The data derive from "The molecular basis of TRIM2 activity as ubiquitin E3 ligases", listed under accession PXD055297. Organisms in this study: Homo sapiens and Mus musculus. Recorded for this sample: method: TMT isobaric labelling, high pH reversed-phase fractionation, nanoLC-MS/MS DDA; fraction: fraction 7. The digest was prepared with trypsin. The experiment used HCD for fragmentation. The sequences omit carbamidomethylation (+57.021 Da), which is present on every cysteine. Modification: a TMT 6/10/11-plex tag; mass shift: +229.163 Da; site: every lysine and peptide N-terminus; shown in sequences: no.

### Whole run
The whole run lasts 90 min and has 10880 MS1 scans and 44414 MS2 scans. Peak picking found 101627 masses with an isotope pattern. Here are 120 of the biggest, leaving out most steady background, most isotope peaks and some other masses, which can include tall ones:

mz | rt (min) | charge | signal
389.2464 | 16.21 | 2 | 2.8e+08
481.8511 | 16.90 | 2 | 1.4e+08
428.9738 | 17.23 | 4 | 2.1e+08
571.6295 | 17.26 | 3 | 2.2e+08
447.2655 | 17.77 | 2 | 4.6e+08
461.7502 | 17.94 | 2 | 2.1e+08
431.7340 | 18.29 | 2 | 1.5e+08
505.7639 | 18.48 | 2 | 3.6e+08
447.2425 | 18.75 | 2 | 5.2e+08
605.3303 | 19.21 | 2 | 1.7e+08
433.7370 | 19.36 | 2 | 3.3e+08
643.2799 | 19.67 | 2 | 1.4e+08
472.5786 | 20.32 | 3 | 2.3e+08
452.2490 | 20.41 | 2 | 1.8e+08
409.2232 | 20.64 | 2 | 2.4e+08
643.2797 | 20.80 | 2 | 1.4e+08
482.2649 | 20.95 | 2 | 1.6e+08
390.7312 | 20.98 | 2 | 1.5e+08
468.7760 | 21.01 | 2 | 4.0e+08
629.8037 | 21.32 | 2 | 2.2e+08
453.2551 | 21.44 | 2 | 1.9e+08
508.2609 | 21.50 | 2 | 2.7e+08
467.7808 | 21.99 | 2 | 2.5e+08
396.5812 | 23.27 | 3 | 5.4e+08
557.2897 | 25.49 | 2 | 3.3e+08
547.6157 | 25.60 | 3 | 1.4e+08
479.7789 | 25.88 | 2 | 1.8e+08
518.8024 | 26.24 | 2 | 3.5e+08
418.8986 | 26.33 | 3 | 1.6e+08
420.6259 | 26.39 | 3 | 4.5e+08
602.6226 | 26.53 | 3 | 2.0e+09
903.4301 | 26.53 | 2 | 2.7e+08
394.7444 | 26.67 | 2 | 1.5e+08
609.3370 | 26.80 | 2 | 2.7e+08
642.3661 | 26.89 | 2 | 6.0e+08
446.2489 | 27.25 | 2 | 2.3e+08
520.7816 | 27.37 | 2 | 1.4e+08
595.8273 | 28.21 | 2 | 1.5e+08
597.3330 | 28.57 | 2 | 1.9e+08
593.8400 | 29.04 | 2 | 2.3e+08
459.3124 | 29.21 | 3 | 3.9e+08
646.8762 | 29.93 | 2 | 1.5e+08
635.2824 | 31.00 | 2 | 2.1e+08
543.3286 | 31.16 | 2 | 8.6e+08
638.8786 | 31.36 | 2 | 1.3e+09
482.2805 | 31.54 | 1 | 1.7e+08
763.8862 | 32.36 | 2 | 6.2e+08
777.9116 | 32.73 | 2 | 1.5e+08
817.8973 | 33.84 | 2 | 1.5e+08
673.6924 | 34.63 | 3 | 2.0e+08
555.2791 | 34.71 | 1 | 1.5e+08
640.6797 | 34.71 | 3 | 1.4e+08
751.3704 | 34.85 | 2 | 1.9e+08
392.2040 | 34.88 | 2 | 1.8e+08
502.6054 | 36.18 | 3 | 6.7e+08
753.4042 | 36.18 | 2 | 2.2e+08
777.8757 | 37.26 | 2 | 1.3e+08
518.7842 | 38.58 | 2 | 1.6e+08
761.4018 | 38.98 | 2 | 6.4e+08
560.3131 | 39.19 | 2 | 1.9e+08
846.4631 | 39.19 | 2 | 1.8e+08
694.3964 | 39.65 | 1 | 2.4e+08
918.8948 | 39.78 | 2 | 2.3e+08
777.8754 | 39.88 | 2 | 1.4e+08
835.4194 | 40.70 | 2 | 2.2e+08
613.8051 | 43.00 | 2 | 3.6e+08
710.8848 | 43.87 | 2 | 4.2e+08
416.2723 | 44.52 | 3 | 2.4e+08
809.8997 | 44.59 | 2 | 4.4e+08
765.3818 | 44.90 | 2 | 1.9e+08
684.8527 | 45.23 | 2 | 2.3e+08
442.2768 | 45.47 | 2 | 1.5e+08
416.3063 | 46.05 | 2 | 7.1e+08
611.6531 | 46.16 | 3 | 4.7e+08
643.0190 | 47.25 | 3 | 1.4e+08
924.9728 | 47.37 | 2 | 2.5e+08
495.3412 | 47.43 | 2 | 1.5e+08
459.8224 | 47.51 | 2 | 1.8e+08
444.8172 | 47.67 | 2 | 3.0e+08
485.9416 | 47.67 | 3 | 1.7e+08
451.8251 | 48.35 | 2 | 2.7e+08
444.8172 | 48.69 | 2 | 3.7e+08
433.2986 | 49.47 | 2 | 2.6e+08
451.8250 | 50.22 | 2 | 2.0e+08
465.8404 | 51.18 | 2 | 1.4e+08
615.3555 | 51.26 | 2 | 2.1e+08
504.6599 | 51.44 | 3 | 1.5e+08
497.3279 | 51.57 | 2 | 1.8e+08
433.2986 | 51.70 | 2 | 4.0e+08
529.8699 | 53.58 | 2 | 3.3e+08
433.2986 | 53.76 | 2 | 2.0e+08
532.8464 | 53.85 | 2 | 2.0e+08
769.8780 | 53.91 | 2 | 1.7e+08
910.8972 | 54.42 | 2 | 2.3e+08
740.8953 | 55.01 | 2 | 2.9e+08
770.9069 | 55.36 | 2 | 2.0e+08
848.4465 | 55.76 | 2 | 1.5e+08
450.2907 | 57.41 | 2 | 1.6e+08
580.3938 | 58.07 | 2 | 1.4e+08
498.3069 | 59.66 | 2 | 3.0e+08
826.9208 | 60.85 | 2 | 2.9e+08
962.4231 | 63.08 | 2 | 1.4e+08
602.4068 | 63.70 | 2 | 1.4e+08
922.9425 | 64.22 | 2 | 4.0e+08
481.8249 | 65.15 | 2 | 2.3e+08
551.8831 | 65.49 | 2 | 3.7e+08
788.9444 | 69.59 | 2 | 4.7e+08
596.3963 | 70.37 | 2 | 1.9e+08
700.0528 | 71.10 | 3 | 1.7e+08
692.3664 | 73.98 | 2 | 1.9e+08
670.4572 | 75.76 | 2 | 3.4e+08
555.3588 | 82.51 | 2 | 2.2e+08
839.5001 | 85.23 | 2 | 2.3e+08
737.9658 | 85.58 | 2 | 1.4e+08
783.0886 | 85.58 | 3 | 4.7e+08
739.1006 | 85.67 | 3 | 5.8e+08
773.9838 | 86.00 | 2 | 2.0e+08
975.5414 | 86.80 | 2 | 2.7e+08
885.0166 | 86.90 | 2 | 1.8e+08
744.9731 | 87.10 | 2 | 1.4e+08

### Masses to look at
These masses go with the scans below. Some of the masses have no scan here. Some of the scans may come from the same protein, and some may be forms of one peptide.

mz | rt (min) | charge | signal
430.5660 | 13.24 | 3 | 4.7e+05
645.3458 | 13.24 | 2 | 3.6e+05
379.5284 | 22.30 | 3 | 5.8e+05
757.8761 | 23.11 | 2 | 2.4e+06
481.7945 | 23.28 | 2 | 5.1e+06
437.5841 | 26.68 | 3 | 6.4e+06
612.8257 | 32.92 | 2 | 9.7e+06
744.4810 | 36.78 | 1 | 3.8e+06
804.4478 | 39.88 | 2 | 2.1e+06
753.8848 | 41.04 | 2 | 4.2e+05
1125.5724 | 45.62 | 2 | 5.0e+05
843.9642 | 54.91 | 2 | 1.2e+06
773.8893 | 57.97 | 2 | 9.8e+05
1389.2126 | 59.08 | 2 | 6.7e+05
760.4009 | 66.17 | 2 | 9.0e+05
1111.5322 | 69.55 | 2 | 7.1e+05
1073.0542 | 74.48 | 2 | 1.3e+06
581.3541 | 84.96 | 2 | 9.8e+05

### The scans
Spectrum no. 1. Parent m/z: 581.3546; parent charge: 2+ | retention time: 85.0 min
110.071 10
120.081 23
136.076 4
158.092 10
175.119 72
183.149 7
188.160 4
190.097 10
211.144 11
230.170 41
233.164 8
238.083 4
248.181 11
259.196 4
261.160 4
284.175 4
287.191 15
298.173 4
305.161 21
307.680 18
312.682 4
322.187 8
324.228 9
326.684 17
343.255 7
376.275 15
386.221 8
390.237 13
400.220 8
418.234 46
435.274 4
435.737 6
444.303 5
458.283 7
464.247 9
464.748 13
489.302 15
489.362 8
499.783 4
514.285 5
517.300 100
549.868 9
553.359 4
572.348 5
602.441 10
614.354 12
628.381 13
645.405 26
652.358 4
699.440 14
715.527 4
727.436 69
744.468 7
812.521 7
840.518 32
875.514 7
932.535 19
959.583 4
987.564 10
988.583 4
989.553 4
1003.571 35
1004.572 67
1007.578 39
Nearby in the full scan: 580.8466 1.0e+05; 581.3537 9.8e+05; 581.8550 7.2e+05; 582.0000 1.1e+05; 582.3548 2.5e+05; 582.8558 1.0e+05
Candidate peptides: {"GMVPILFR": 0.99}
Protein: Mitochondrial nicotinamide adenine dinucleotide transporter SLC25A51 (Slc25a51, Q5HZI9)
Fragment ions: imm. F at 120.081 | y(1)-NH3+ at 158.092 | y(1)+ at 175.119 | int(PI-CO) at 183.149 | int(PI) at 211.144 | cleaved tag at 230.170 | int(LF-CO) at 233.164 | a(1)+ at 259.196 | int(LF) at 261.160 | b(1)+ at 287.191 | y(2)-NH3+ at 305.161 | y(2)+ at 322.187 | int(PIL) at 324.228 | a(2)+ at 390.237 | b(2)-H2O+ at 400.220 | b(2)+ at 418.234 | y(3)+ at 435.274 | a(3)+ at 489.302 | b(3)+ at 517.300 | parent-H2O++ at 572.348 | b(4)+ at 614.354 | y(5)-NH3+ at 628.381 | y(5)+ at 645.405 | a(5)+ at 699.440 | b(5)+ at 727.436 | y(6)+ at 744.468 | a(6)+ at 812.521 | b(6)+ at 840.518 | y(7)+ at 875.514

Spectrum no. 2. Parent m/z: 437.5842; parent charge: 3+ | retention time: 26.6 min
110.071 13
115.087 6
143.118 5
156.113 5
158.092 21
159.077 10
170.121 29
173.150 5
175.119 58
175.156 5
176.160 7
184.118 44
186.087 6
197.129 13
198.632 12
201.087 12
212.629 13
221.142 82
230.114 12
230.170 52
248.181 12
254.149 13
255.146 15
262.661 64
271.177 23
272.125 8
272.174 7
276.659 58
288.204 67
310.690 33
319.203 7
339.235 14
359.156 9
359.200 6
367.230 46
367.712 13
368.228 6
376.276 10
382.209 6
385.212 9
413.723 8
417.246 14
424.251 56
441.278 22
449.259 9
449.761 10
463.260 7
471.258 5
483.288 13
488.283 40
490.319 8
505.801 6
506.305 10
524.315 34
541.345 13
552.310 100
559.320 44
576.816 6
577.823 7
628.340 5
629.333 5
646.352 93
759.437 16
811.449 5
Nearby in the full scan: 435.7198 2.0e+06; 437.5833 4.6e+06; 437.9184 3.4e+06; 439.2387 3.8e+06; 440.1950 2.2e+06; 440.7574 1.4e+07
Candidate peptides: {"HGQISAAELR": 0.99}
Protein: Zinc finger protein 292 (Zfp292, Q9Z2U2)
Fragment ions: imm. H at 110.071 | y(1)-NH3+ at 158.092 | int(SA) at 159.077 | y(1)+ at 175.119 | b(1)++ at 184.118 | int(GQ) at 186.087 | int(AE) at 201.087 | b(2)++ at 212.629 | int(SAA) at 230.114 | cleaved tag at 230.170 | y(2)-NH3+ at 271.177 | int(AAE) at 272.125 | b(3)++ at 276.659 | y(2)+ at 288.204 | a(1)+ at 339.235 | int(SAAE) at 359.156 | b(1)+ at 367.230 | b(5)-H2O++ at 367.712 | y(3)+ at 417.246 | b(2)+ at 424.251 | y(4)-NH3+ at 471.258 | y(4)+ at 488.283 | a(3)+ at 524.315 | b(3)+ at 552.310 | y(5)+ at 559.320 | y(6)-H2O+ at 628.340 | y(6)+ at 646.352 | y(7)+ at 759.437

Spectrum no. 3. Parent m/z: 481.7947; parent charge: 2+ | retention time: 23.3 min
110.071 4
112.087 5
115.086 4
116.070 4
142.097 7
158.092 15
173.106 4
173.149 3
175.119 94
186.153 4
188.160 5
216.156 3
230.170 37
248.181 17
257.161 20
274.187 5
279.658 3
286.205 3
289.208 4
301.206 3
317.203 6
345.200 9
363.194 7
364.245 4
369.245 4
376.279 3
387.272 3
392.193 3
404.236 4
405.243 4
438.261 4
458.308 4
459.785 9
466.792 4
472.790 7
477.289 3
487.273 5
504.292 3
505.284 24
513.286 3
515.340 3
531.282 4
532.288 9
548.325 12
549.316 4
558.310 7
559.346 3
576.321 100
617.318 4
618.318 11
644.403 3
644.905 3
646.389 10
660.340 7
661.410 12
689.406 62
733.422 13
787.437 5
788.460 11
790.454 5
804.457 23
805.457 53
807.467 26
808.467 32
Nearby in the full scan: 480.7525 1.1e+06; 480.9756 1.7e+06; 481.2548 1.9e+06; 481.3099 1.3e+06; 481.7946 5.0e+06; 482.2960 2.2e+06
Candidate peptides: unassigned

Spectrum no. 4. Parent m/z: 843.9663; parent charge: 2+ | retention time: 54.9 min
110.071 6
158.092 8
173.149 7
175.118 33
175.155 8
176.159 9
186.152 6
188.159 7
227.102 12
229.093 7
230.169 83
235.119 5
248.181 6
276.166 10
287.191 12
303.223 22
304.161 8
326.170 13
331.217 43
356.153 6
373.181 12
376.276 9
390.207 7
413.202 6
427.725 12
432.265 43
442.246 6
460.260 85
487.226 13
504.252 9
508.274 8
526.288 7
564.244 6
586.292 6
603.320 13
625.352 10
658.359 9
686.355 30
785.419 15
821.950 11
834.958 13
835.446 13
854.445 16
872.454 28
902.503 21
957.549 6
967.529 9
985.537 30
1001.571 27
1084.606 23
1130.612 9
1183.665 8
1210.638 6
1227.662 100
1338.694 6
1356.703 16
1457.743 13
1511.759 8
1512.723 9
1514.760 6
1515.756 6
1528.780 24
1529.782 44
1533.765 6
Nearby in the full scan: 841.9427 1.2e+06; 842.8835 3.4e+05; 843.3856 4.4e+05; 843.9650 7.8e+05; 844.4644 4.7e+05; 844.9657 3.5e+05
Candidate peptides: {"TEPEVSLVVNNTR": 0.99}
Protein: Zinc finger protein 292 (Zfp292, Q9Z2U2)
Fragment ions: y(1)-NH3+ at 158.092 | y(1)+ at 175.118 | int(EP) at 227.102 | int(NN) at 229.093 | cleaved tag at 230.169 | y(2)+ at 276.166 | a(1)+ at 303.223 | int(PEV) at 326.170 | b(1)+ at 331.217 | y(3)-NH3+ at 373.181 | y(3)+ at 390.207 | int(PEVS) at 413.202 | a(2)+ at 432.265 | b(2)-H2O+ at 442.246 | b(2)+ at 460.260 | y(4)-NH3+ at 487.226 | y(4)+ at 504.252 | int(PEVSL) at 526.288 | y(5)-NH3+ at 586.292 | y(5)+ at 603.320 | int(PEVSLV) at 625.352 | a(4)+ at 658.359 | b(4)+ at 686.355 | b(5)+ at 785.419 | parent-H2O++ at 834.958 | parent-NH3++ at 835.446 | b(6)-H2O+ at 854.445 | b(6)+ at 872.454 | y(8)+ at 902.503 | a(7)+ at 957.549 | b(7)-H2O+ at 967.529 | b(7)+ at 985.537 | y(9)+ at 1001.571 | b(8)+ at 1084.606 | y(10)+ at 1130.612 | b(9)+ at 1183.665 | y(11)-NH3+ at 1210.638 | y(11)+ at 1227.662 | y(12)-H2O+ at 1338.694 | y(12)+ at 1356.703

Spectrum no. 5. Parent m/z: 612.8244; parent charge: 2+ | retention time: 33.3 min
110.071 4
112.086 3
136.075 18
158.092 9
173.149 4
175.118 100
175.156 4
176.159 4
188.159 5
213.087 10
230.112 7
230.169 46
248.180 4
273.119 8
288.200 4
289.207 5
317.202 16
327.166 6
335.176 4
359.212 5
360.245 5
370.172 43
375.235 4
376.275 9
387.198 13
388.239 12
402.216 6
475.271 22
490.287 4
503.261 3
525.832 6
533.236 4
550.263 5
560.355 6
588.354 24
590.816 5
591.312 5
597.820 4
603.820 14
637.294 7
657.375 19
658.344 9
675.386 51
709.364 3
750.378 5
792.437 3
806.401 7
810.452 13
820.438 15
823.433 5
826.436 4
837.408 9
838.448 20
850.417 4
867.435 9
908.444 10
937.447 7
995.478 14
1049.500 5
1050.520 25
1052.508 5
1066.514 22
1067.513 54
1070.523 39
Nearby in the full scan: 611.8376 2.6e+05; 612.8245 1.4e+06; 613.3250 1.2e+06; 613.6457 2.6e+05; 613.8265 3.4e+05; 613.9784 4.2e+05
Candidate peptides: {"SASLSYPDR": 0.99}
Protein: Metal transporter CNNM4 (Cnnm4, Q69ZF7)
Fragment ions: imm. R-NH3 at 112.086 | imm. Y at 136.075 | y(1)-NH3+ at 158.092 | y(1)+ at 175.118 | int(PD) at 213.087 | cleaved tag at 230.169 | y(2)-NH3+ at 273.119 | a(1)+ at 289.207 | b(1)+ at 317.202 | a(2)+ at 360.245 | y(3)-NH3+ at 370.172 | y(3)+ at 387.198 | b(2)+ at 388.239 | b(3)+ at 475.271 | y(4)-NH3+ at 533.236 | y(4)+ at 550.263 | a(4)+ at 560.355 | b(4)+ at 588.354 | parent-H2O++ at 603.820 | y(5)+ at 637.294 | b(5)-H2O+ at 657.375 | b(5)+ at 675.386 | y(6)+ at 750.378 | a(6)+ at 810.452 | b(6)-H2O+ at 820.438 | y(7)+ at 837.408 | b(6)+ at 838.448 | y(8)+ at 908.444 | b(8)+ at 1050.520

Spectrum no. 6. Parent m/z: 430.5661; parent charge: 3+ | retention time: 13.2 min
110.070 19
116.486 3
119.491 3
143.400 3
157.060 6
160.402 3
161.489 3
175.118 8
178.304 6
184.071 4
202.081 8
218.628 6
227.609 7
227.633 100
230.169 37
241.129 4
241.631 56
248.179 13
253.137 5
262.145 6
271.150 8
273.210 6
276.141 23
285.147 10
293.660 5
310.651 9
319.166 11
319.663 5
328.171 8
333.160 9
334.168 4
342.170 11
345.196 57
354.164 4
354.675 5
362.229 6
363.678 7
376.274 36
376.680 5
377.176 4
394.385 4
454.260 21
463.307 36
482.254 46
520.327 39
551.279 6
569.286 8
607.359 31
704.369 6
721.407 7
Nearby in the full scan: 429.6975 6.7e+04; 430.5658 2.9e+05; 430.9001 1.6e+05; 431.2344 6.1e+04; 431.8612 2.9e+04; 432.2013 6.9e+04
Candidate peptides: {"DHSNSGSK": 0.99}
Protein: Zinc finger protein 292 (Zfp292, Q9Z2U2)
Fragment ions: imm. H at 110.070 | int(SN-H2O) at 184.071 | int(SN) at 202.081 | cleaved tag at 230.169 | b(2)++ at 241.631 | b(3)-H2O++ at 276.141 | b(3)++ at 285.147 | b(4)-H2O++ at 333.160 | b(4)++ at 342.170 | b(1)+ at 345.196 | y(1)+ at 376.274 | b(5)-H2O++ at 376.680 | a(2)+ at 454.260 | y(2)+ at 463.307 | b(2)+ at 482.254 | y(3)+ at 520.327 | b(3)-H2O+ at 551.279 | b(3)+ at 569.286 | y(4)+ at 607.359 | y(5)-NH3+ at 704.369 | y(5)+ at 721.407

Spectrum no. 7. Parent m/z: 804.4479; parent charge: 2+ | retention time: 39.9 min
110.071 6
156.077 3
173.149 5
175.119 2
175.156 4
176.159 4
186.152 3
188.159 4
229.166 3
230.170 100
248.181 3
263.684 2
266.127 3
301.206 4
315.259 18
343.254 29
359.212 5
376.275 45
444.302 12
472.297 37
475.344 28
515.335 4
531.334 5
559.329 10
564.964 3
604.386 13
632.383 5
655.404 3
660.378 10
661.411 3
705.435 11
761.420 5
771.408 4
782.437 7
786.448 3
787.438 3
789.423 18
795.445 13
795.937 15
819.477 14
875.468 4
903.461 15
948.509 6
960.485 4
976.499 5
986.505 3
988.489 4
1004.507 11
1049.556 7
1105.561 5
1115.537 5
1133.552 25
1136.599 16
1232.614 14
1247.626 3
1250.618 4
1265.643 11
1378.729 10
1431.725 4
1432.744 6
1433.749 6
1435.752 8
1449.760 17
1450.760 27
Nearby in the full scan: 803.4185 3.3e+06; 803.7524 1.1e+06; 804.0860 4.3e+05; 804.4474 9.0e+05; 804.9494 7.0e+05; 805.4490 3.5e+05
Candidate peptides: {"LESTENTEVK": 0.99}
Protein: Zinc finger protein 292 (Zfp292, Q9Z2U2) (or a close relative)
Fragment ions: cleaved tag at 230.170 | a(1)+ at 315.259 | b(1)+ at 343.254 | y(1)+ at 376.275 | a(2)+ at 444.302 | b(2)+ at 472.297 | y(2)+ at 475.344 | a(3)+ at 531.334 | b(3)+ at 559.329 | y(3)+ at 604.386 | a(4)+ at 632.383 | b(4)+ at 660.378 | y(4)+ at 705.435 | a(5)+ at 761.420 | b(5)-H2O+ at 771.408 | b(5)+ at 789.423 | parent-H2O++ at 795.445 | parent-NH3++ at 795.937 | y(5)+ at 819.477 | a(6)+ at 875.468 | b(6)+ at 903.461 | b(7)-H2O+ at 986.505 | b(7)+ at 1004.507 | a(8)+ at 1105.561 | b(8)-H2O+ at 1115.537 | b(8)+ at 1133.552 | y(8)+ at 1136.599 | b(9)+ at 1232.614 | y(9)-H2O+ at 1247.626 | y(9)+ at 1265.643

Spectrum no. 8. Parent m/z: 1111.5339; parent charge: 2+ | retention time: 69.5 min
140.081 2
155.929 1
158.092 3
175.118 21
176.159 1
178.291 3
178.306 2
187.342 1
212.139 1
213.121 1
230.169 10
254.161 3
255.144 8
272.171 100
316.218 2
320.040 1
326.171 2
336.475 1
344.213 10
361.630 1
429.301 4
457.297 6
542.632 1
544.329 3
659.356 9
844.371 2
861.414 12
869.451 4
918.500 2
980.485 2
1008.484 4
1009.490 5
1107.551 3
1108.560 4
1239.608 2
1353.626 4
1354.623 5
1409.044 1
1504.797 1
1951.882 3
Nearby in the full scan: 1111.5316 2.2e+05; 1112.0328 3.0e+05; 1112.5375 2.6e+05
Candidate peptides: {"NLSDSDFVMDGSQPLDPR": 0.99}
Protein: Cytoplasmic polyadenylation element-binding protein 3 (Cpeb3, Q7TN99) (or a close relative)
Fragment ions: y(1)-NH3+ at 158.092 | y(1)+ at 175.118 | cleaved tag at 230.169 | y(2)-H2O+ at 254.161 | y(2)-NH3+ at 255.144 | y(2)+ at 272.171 | a(1)+ at 316.218 | int(PLD) at 326.171 | b(1)+ at 344.213 | a(2)+ at 429.301 | b(2)+ at 457.297 | b(3)+ at 544.329 | b(4)+ at 659.356 | b(6)+ at 861.414 | y(8)+ at 869.451 | a(7)+ at 980.485 | b(7)+ at 1008.484 | b(7)+ isotope at 1009.490 | b(8)+ at 1107.551 | b(8)+ isotope at 1108.560 | b(10)+ at 1353.626 | b(10)+ isotope at 1354.623

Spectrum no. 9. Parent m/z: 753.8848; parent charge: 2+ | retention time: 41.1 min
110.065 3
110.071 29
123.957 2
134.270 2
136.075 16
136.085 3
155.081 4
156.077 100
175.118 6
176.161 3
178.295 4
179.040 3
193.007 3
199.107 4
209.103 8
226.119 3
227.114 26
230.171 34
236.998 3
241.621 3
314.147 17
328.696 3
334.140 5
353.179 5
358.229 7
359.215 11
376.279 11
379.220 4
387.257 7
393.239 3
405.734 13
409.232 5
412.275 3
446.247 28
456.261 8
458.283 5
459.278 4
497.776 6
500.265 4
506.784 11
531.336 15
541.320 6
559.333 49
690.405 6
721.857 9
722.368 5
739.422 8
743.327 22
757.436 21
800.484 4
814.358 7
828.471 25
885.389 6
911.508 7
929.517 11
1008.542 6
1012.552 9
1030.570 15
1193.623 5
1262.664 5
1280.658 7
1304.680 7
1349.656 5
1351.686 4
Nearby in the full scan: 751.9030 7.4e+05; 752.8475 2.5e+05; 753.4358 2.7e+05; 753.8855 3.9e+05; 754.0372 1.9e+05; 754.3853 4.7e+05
Candidate peptides: {"ESLPTATTYSAH": 0.99}
Protein: Mitochondrial nicotinamide adenine dinucleotide transporter SLC25A51 (Slc25a51, Q5HZI9)
Fragment ions: imm. H at 110.071 | imm. Y at 136.075 | y(1)+ at 156.077 | int(PT) at 199.107 | y(2)-H2O+ at 209.103 | y(2)+ at 227.114 | cleaved tag at 230.171 | y(3)+ at 314.147 | b(1)+ at 359.215 | b(2)+ at 446.247 | a(3)+ at 531.336 | b(3)-H2O+ at 541.320 | b(3)+ at 559.333 | b(5)-H2O+ at 739.422 | b(5)+ at 757.436 | b(6)+ at 828.471 | b(7)-H2O+ at 911.508 | b(7)+ at 929.517 | b(8)-H2O+ at 1012.552 | b(8)+ at 1030.570 | b(9)+ at 1193.623 | b(10)-H2O+ at 1262.664 | b(10)+ at 1280.658 | b(11)+ at 1351.686

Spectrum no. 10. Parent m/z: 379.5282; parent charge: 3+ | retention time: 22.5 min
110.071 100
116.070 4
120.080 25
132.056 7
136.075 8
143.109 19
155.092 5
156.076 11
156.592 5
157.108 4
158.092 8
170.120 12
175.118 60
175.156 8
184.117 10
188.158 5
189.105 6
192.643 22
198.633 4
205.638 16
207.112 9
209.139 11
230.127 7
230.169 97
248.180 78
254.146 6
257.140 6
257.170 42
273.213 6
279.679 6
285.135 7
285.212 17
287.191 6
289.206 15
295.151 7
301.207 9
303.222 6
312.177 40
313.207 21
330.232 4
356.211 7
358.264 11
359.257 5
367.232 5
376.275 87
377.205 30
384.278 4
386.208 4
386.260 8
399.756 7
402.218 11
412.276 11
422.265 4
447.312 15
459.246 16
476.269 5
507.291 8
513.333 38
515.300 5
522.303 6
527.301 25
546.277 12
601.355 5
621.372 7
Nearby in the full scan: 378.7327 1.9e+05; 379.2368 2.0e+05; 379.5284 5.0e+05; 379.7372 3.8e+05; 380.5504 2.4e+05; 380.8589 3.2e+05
Candidate peptides: {"M[Oxidation]VDSFHR": 0.99}
Protein: Liprin-alpha 1 (Ppfia1, B8QI33) (or a close relative)
Fragment ions: imm. H at 110.071 | imm. F at 120.080 | y(2)++ at 156.592 | y(1)-H2O+ at 157.108 | y(1)-NH3+ at 158.092 | y(1)+ at 175.118 | y(3)++ at 230.127 | cleaved tag at 230.169 | y(2)-NH3+ at 295.151 | y(2)+ at 312.177 | b(1)+ at 377.205 | b(2)-CH4SO+ at 412.276 | y(3)+ at 459.246 | b(2)+ at 476.269 | b(3)-CH4SO+ at 527.301 | y(4)+ at 546.277

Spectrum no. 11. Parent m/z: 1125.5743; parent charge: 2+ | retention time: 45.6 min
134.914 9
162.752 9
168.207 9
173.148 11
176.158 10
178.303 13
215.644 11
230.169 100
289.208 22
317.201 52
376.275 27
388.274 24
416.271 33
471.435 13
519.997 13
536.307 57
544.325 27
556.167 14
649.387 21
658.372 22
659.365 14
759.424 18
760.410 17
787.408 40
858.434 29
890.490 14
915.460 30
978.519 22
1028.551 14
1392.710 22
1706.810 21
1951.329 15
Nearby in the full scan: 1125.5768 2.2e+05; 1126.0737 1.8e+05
Candidate peptides: {"SVQNEAGLEDNSQICK": 0.99}
Protein: Zinc finger protein 292 (Zfp292, Q9Z2U2)
Fragment ions: cleaved tag at 230.169 | a(1)+ at 289.208 | b(1)+ at 317.201 | y(1)+ at 376.275 | a(2)+ at 388.274 | b(2)+ at 416.271 | y(2)+ at 536.307 | b(3)+ at 544.325 | y(3)+ at 649.387 | b(4)+ at 658.372 | y(4)-NH3+ at 760.410 | b(5)+ at 787.408 | b(7)+ at 915.460 | y(6)+ at 978.519 | b(8)+ at 1028.551 | y(10)+ at 1392.710 | y(13)+ at 1706.810

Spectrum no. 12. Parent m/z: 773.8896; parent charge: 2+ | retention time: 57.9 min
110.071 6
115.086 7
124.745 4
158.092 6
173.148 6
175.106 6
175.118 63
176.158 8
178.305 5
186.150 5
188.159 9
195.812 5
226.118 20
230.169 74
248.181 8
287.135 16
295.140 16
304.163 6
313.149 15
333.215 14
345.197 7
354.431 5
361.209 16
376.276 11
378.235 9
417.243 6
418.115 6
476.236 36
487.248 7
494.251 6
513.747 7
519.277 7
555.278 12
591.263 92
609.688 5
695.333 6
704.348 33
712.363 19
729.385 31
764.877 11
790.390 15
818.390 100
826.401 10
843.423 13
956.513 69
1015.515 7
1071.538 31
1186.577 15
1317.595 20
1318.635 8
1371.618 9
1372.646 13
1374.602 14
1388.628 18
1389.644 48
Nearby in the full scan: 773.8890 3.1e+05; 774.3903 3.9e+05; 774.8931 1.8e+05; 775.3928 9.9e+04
Candidate peptides: {"MDDLNPQSLER": 0.99}
Protein: Zinc finger protein 292 (Zfp292, Q9Z2U2)
Fragment ions: y(1)-NH3+ at 158.092 | y(1)+ at 175.118 | int(PQ) at 226.118 | cleaved tag at 230.169 | y(2)-NH3+ at 287.135 | int(PQS-H2O) at 295.140 | y(2)+ at 304.163 | int(PQS) at 313.149 | a(1)+ at 333.215 | b(1)+ at 361.209 | y(3)+ at 417.243 | b(2)+ at 476.236 | y(4)-NH3+ at 487.248 | int(PQSLE) at 555.278 | b(3)+ at 591.263 | b(4)+ at 704.348 | y(6)-NH3+ at 712.363 | y(6)+ at 729.385 | parent-H2O++ at 764.877 | a(5)+ at 790.390 | b(5)+ at 818.390 | y(7)-NH3+ at 826.401 | y(7)+ at 843.423 | y(8)+ at 956.513 | y(9)+ at 1071.538 | y(10)+ at 1186.577 | b(10)+ at 1372.646

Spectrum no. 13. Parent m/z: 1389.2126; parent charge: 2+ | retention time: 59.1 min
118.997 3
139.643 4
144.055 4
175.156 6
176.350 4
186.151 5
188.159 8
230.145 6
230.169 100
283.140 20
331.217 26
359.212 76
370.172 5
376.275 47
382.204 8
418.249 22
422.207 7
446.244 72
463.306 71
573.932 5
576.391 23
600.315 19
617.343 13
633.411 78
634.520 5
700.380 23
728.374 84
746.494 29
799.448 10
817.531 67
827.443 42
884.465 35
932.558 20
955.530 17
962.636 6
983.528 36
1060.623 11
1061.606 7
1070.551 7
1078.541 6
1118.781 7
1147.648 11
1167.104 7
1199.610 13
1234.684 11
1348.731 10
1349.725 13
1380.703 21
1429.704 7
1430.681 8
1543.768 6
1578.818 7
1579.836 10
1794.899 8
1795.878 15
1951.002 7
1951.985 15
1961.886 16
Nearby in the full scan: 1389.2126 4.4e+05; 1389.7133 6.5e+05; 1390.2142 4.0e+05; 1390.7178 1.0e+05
Candidate peptides: {"ESPGQVGVSETENSSQDALGLSK": 0.99}
Protein: Liprin-alpha 1 (Ppfia1, B8QI33)
Fragment ions: cleaved tag at 230.169 | int(PGQ) at 283.140 | a(1)+ at 331.217 | b(1)+ at 359.212 | int(SPGQ) at 370.172 | y(1)+ at 376.275 | int(PGQV) at 382.204 | a(2)+ at 418.249 | b(2)+ at 446.244 | y(2)+ at 463.306 | y(3)+ at 576.391 | b(4)+ at 600.315 | y(4)+ at 633.411 | a(5)+ at 700.380 | b(5)+ at 728.374 | y(5)+ at 746.494 | a(6)+ at 799.448 | y(6)+ at 817.531 | b(6)+ at 827.443 | b(7)+ at 884.465 | y(7)+ at 932.558 | b(8)+ at 983.528 | y(8)+ at 1060.623 | b(9)+ at 1070.551 | y(9)+ at 1147.648 | b(10)+ at 1199.610 | y(10)+ at 1234.684 | y(11)+ at 1348.731 | y(11)+ isotope at 1349.725 | parent-NH3++ at 1380.703 | b(12)+ at 1429.704 | y(13)+ at 1578.818 | y(15)+ at 1794.899

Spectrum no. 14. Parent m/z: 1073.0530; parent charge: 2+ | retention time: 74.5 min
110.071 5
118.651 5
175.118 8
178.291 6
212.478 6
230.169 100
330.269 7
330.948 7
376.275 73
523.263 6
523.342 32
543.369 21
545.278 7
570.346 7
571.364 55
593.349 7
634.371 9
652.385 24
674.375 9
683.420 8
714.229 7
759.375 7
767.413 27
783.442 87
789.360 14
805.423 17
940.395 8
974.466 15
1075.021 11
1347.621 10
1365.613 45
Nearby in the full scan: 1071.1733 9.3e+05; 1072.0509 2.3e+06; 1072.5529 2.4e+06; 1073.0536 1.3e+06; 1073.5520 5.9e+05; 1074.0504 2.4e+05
Candidate peptides: unknown

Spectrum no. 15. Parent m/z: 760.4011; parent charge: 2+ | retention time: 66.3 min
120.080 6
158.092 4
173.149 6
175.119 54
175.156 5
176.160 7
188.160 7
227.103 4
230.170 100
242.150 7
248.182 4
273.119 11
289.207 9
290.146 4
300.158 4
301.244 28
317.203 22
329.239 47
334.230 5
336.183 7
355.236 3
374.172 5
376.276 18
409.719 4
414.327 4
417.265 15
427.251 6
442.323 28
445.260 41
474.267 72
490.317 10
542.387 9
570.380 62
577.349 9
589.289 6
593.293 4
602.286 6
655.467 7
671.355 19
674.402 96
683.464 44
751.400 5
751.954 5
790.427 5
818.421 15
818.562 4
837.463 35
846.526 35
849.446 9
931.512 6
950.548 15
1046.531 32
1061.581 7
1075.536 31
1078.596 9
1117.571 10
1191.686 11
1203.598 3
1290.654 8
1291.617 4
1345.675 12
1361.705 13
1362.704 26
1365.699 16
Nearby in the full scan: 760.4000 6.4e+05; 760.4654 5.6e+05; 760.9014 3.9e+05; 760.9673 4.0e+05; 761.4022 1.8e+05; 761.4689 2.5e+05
Candidate peptides: {"SQPEFLDAIDR": 0.99}
Protein: Cyclic AMP-dependent transcription factor ATF-6 beta (Atf6b, O35451)
Fragment ions: imm. F at 120.080 | y(1)-NH3+ at 158.092 | y(1)+ at 175.119 | cleaved tag at 230.170 | y(2)-NH3+ at 273.119 | a(1)+ at 289.207 | y(2)+ at 290.146 | int(LDA) at 300.158 | b(1)+ at 317.203 | int(PEF) at 374.172 | a(2)+ at 417.265 | b(2)-H2O+ at 427.251 | b(2)+ at 445.260 | y(4)+ at 474.267 | y(5)+ at 589.289 | y(10)-H2O++ at 593.293 | b(4)+ at 671.355 | parent-H2O++ at 751.400 | a(5)+ at 790.427 | b(5)+ at 818.421 | y(7)+ at 849.446 | b(6)+ at 931.512 | b(7)+ at 1046.531 | y(9)+ at 1075.536 | b(8)+ at 1117.571 | y(10)+ at 1203.598 | b(10)+ at 1345.675
Further peaks fit a co-eluting peptide: VLQLYPSNK (2+), giving y(1)+ at 376.276 | b(2)+ at 442.323 | y(2)+ at 490.317 | b(3)+ at 570.380 | y(3)+ at 577.349 | y(4)+ at 674.402 | b(4)+ at 683.464 | y(5)+ at 837.463 | b(5)+ at 846.526 | y(6)+ at 950.548 | y(8)+ at 1191.686

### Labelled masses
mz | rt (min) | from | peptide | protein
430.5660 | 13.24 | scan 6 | DHSNSGSK | Zfp292
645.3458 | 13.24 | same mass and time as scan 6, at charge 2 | DHSNSGSK | Zfp292
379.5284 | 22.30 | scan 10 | M[Oxidation]VDSFHR | Ppfia1 (or a close relative)
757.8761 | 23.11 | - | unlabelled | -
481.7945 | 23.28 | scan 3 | unlabelled | -
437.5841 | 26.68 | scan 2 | HGQISAAELR | Zfp292
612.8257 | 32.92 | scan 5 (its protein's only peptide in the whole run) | SASLSYPDR | Cnnm4 (rests on one peptide)
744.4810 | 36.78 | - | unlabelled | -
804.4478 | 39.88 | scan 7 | LESTENTEVK | Zfp292 (or a close relative)
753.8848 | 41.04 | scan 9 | ESLPTATTYSAH | Slc25a51
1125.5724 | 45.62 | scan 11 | SVQNEAGLEDNSQICK | Zfp292
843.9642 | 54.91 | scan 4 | TEPEVSLVVNNTR | Zfp292
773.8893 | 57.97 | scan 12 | MDDLNPQSLER | Zfp292
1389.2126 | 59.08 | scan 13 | ESPGQVGVSETENSSQDALGLSK | Ppfia1
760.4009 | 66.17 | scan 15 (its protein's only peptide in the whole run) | SQPEFLDAIDR | Atf6b (rests on one peptide)
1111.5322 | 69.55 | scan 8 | NLSDSDFVMDGSQPLDPR | Cpeb3 (or a close relative)
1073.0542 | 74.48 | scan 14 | unlabelled | -
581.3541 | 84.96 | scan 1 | GMVPILFR | Slc25a51

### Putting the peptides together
- Scans 1 and 9: 2 peptides of Mitochondrial nicotinamide adenine dinucleotide transporter SLC25A51 (Slc25a51, Q5HZI9). These scans cover residues 176-183 and 200-211 of its 298 residues.
- Scans 2, 4, 6, 7, 11 and 12: 6 peptides of Zinc finger protein 292 (Zfp292, Q9Z2U2). These scans cover residues 357-366, 892-901, 1000-1010, 1019-1034, 2525-2537 and 2588-2595 of its 2698 residues. 1 of the peptides could also come from a close relative.
- Scans 10 and 13: 2 peptides of Liprin-alpha 1 (Ppfia1, B8QI33). These scans cover residues 859-881 and 1073-1079 of its 1267 residues. 1 of the peptides could also come from a close relative.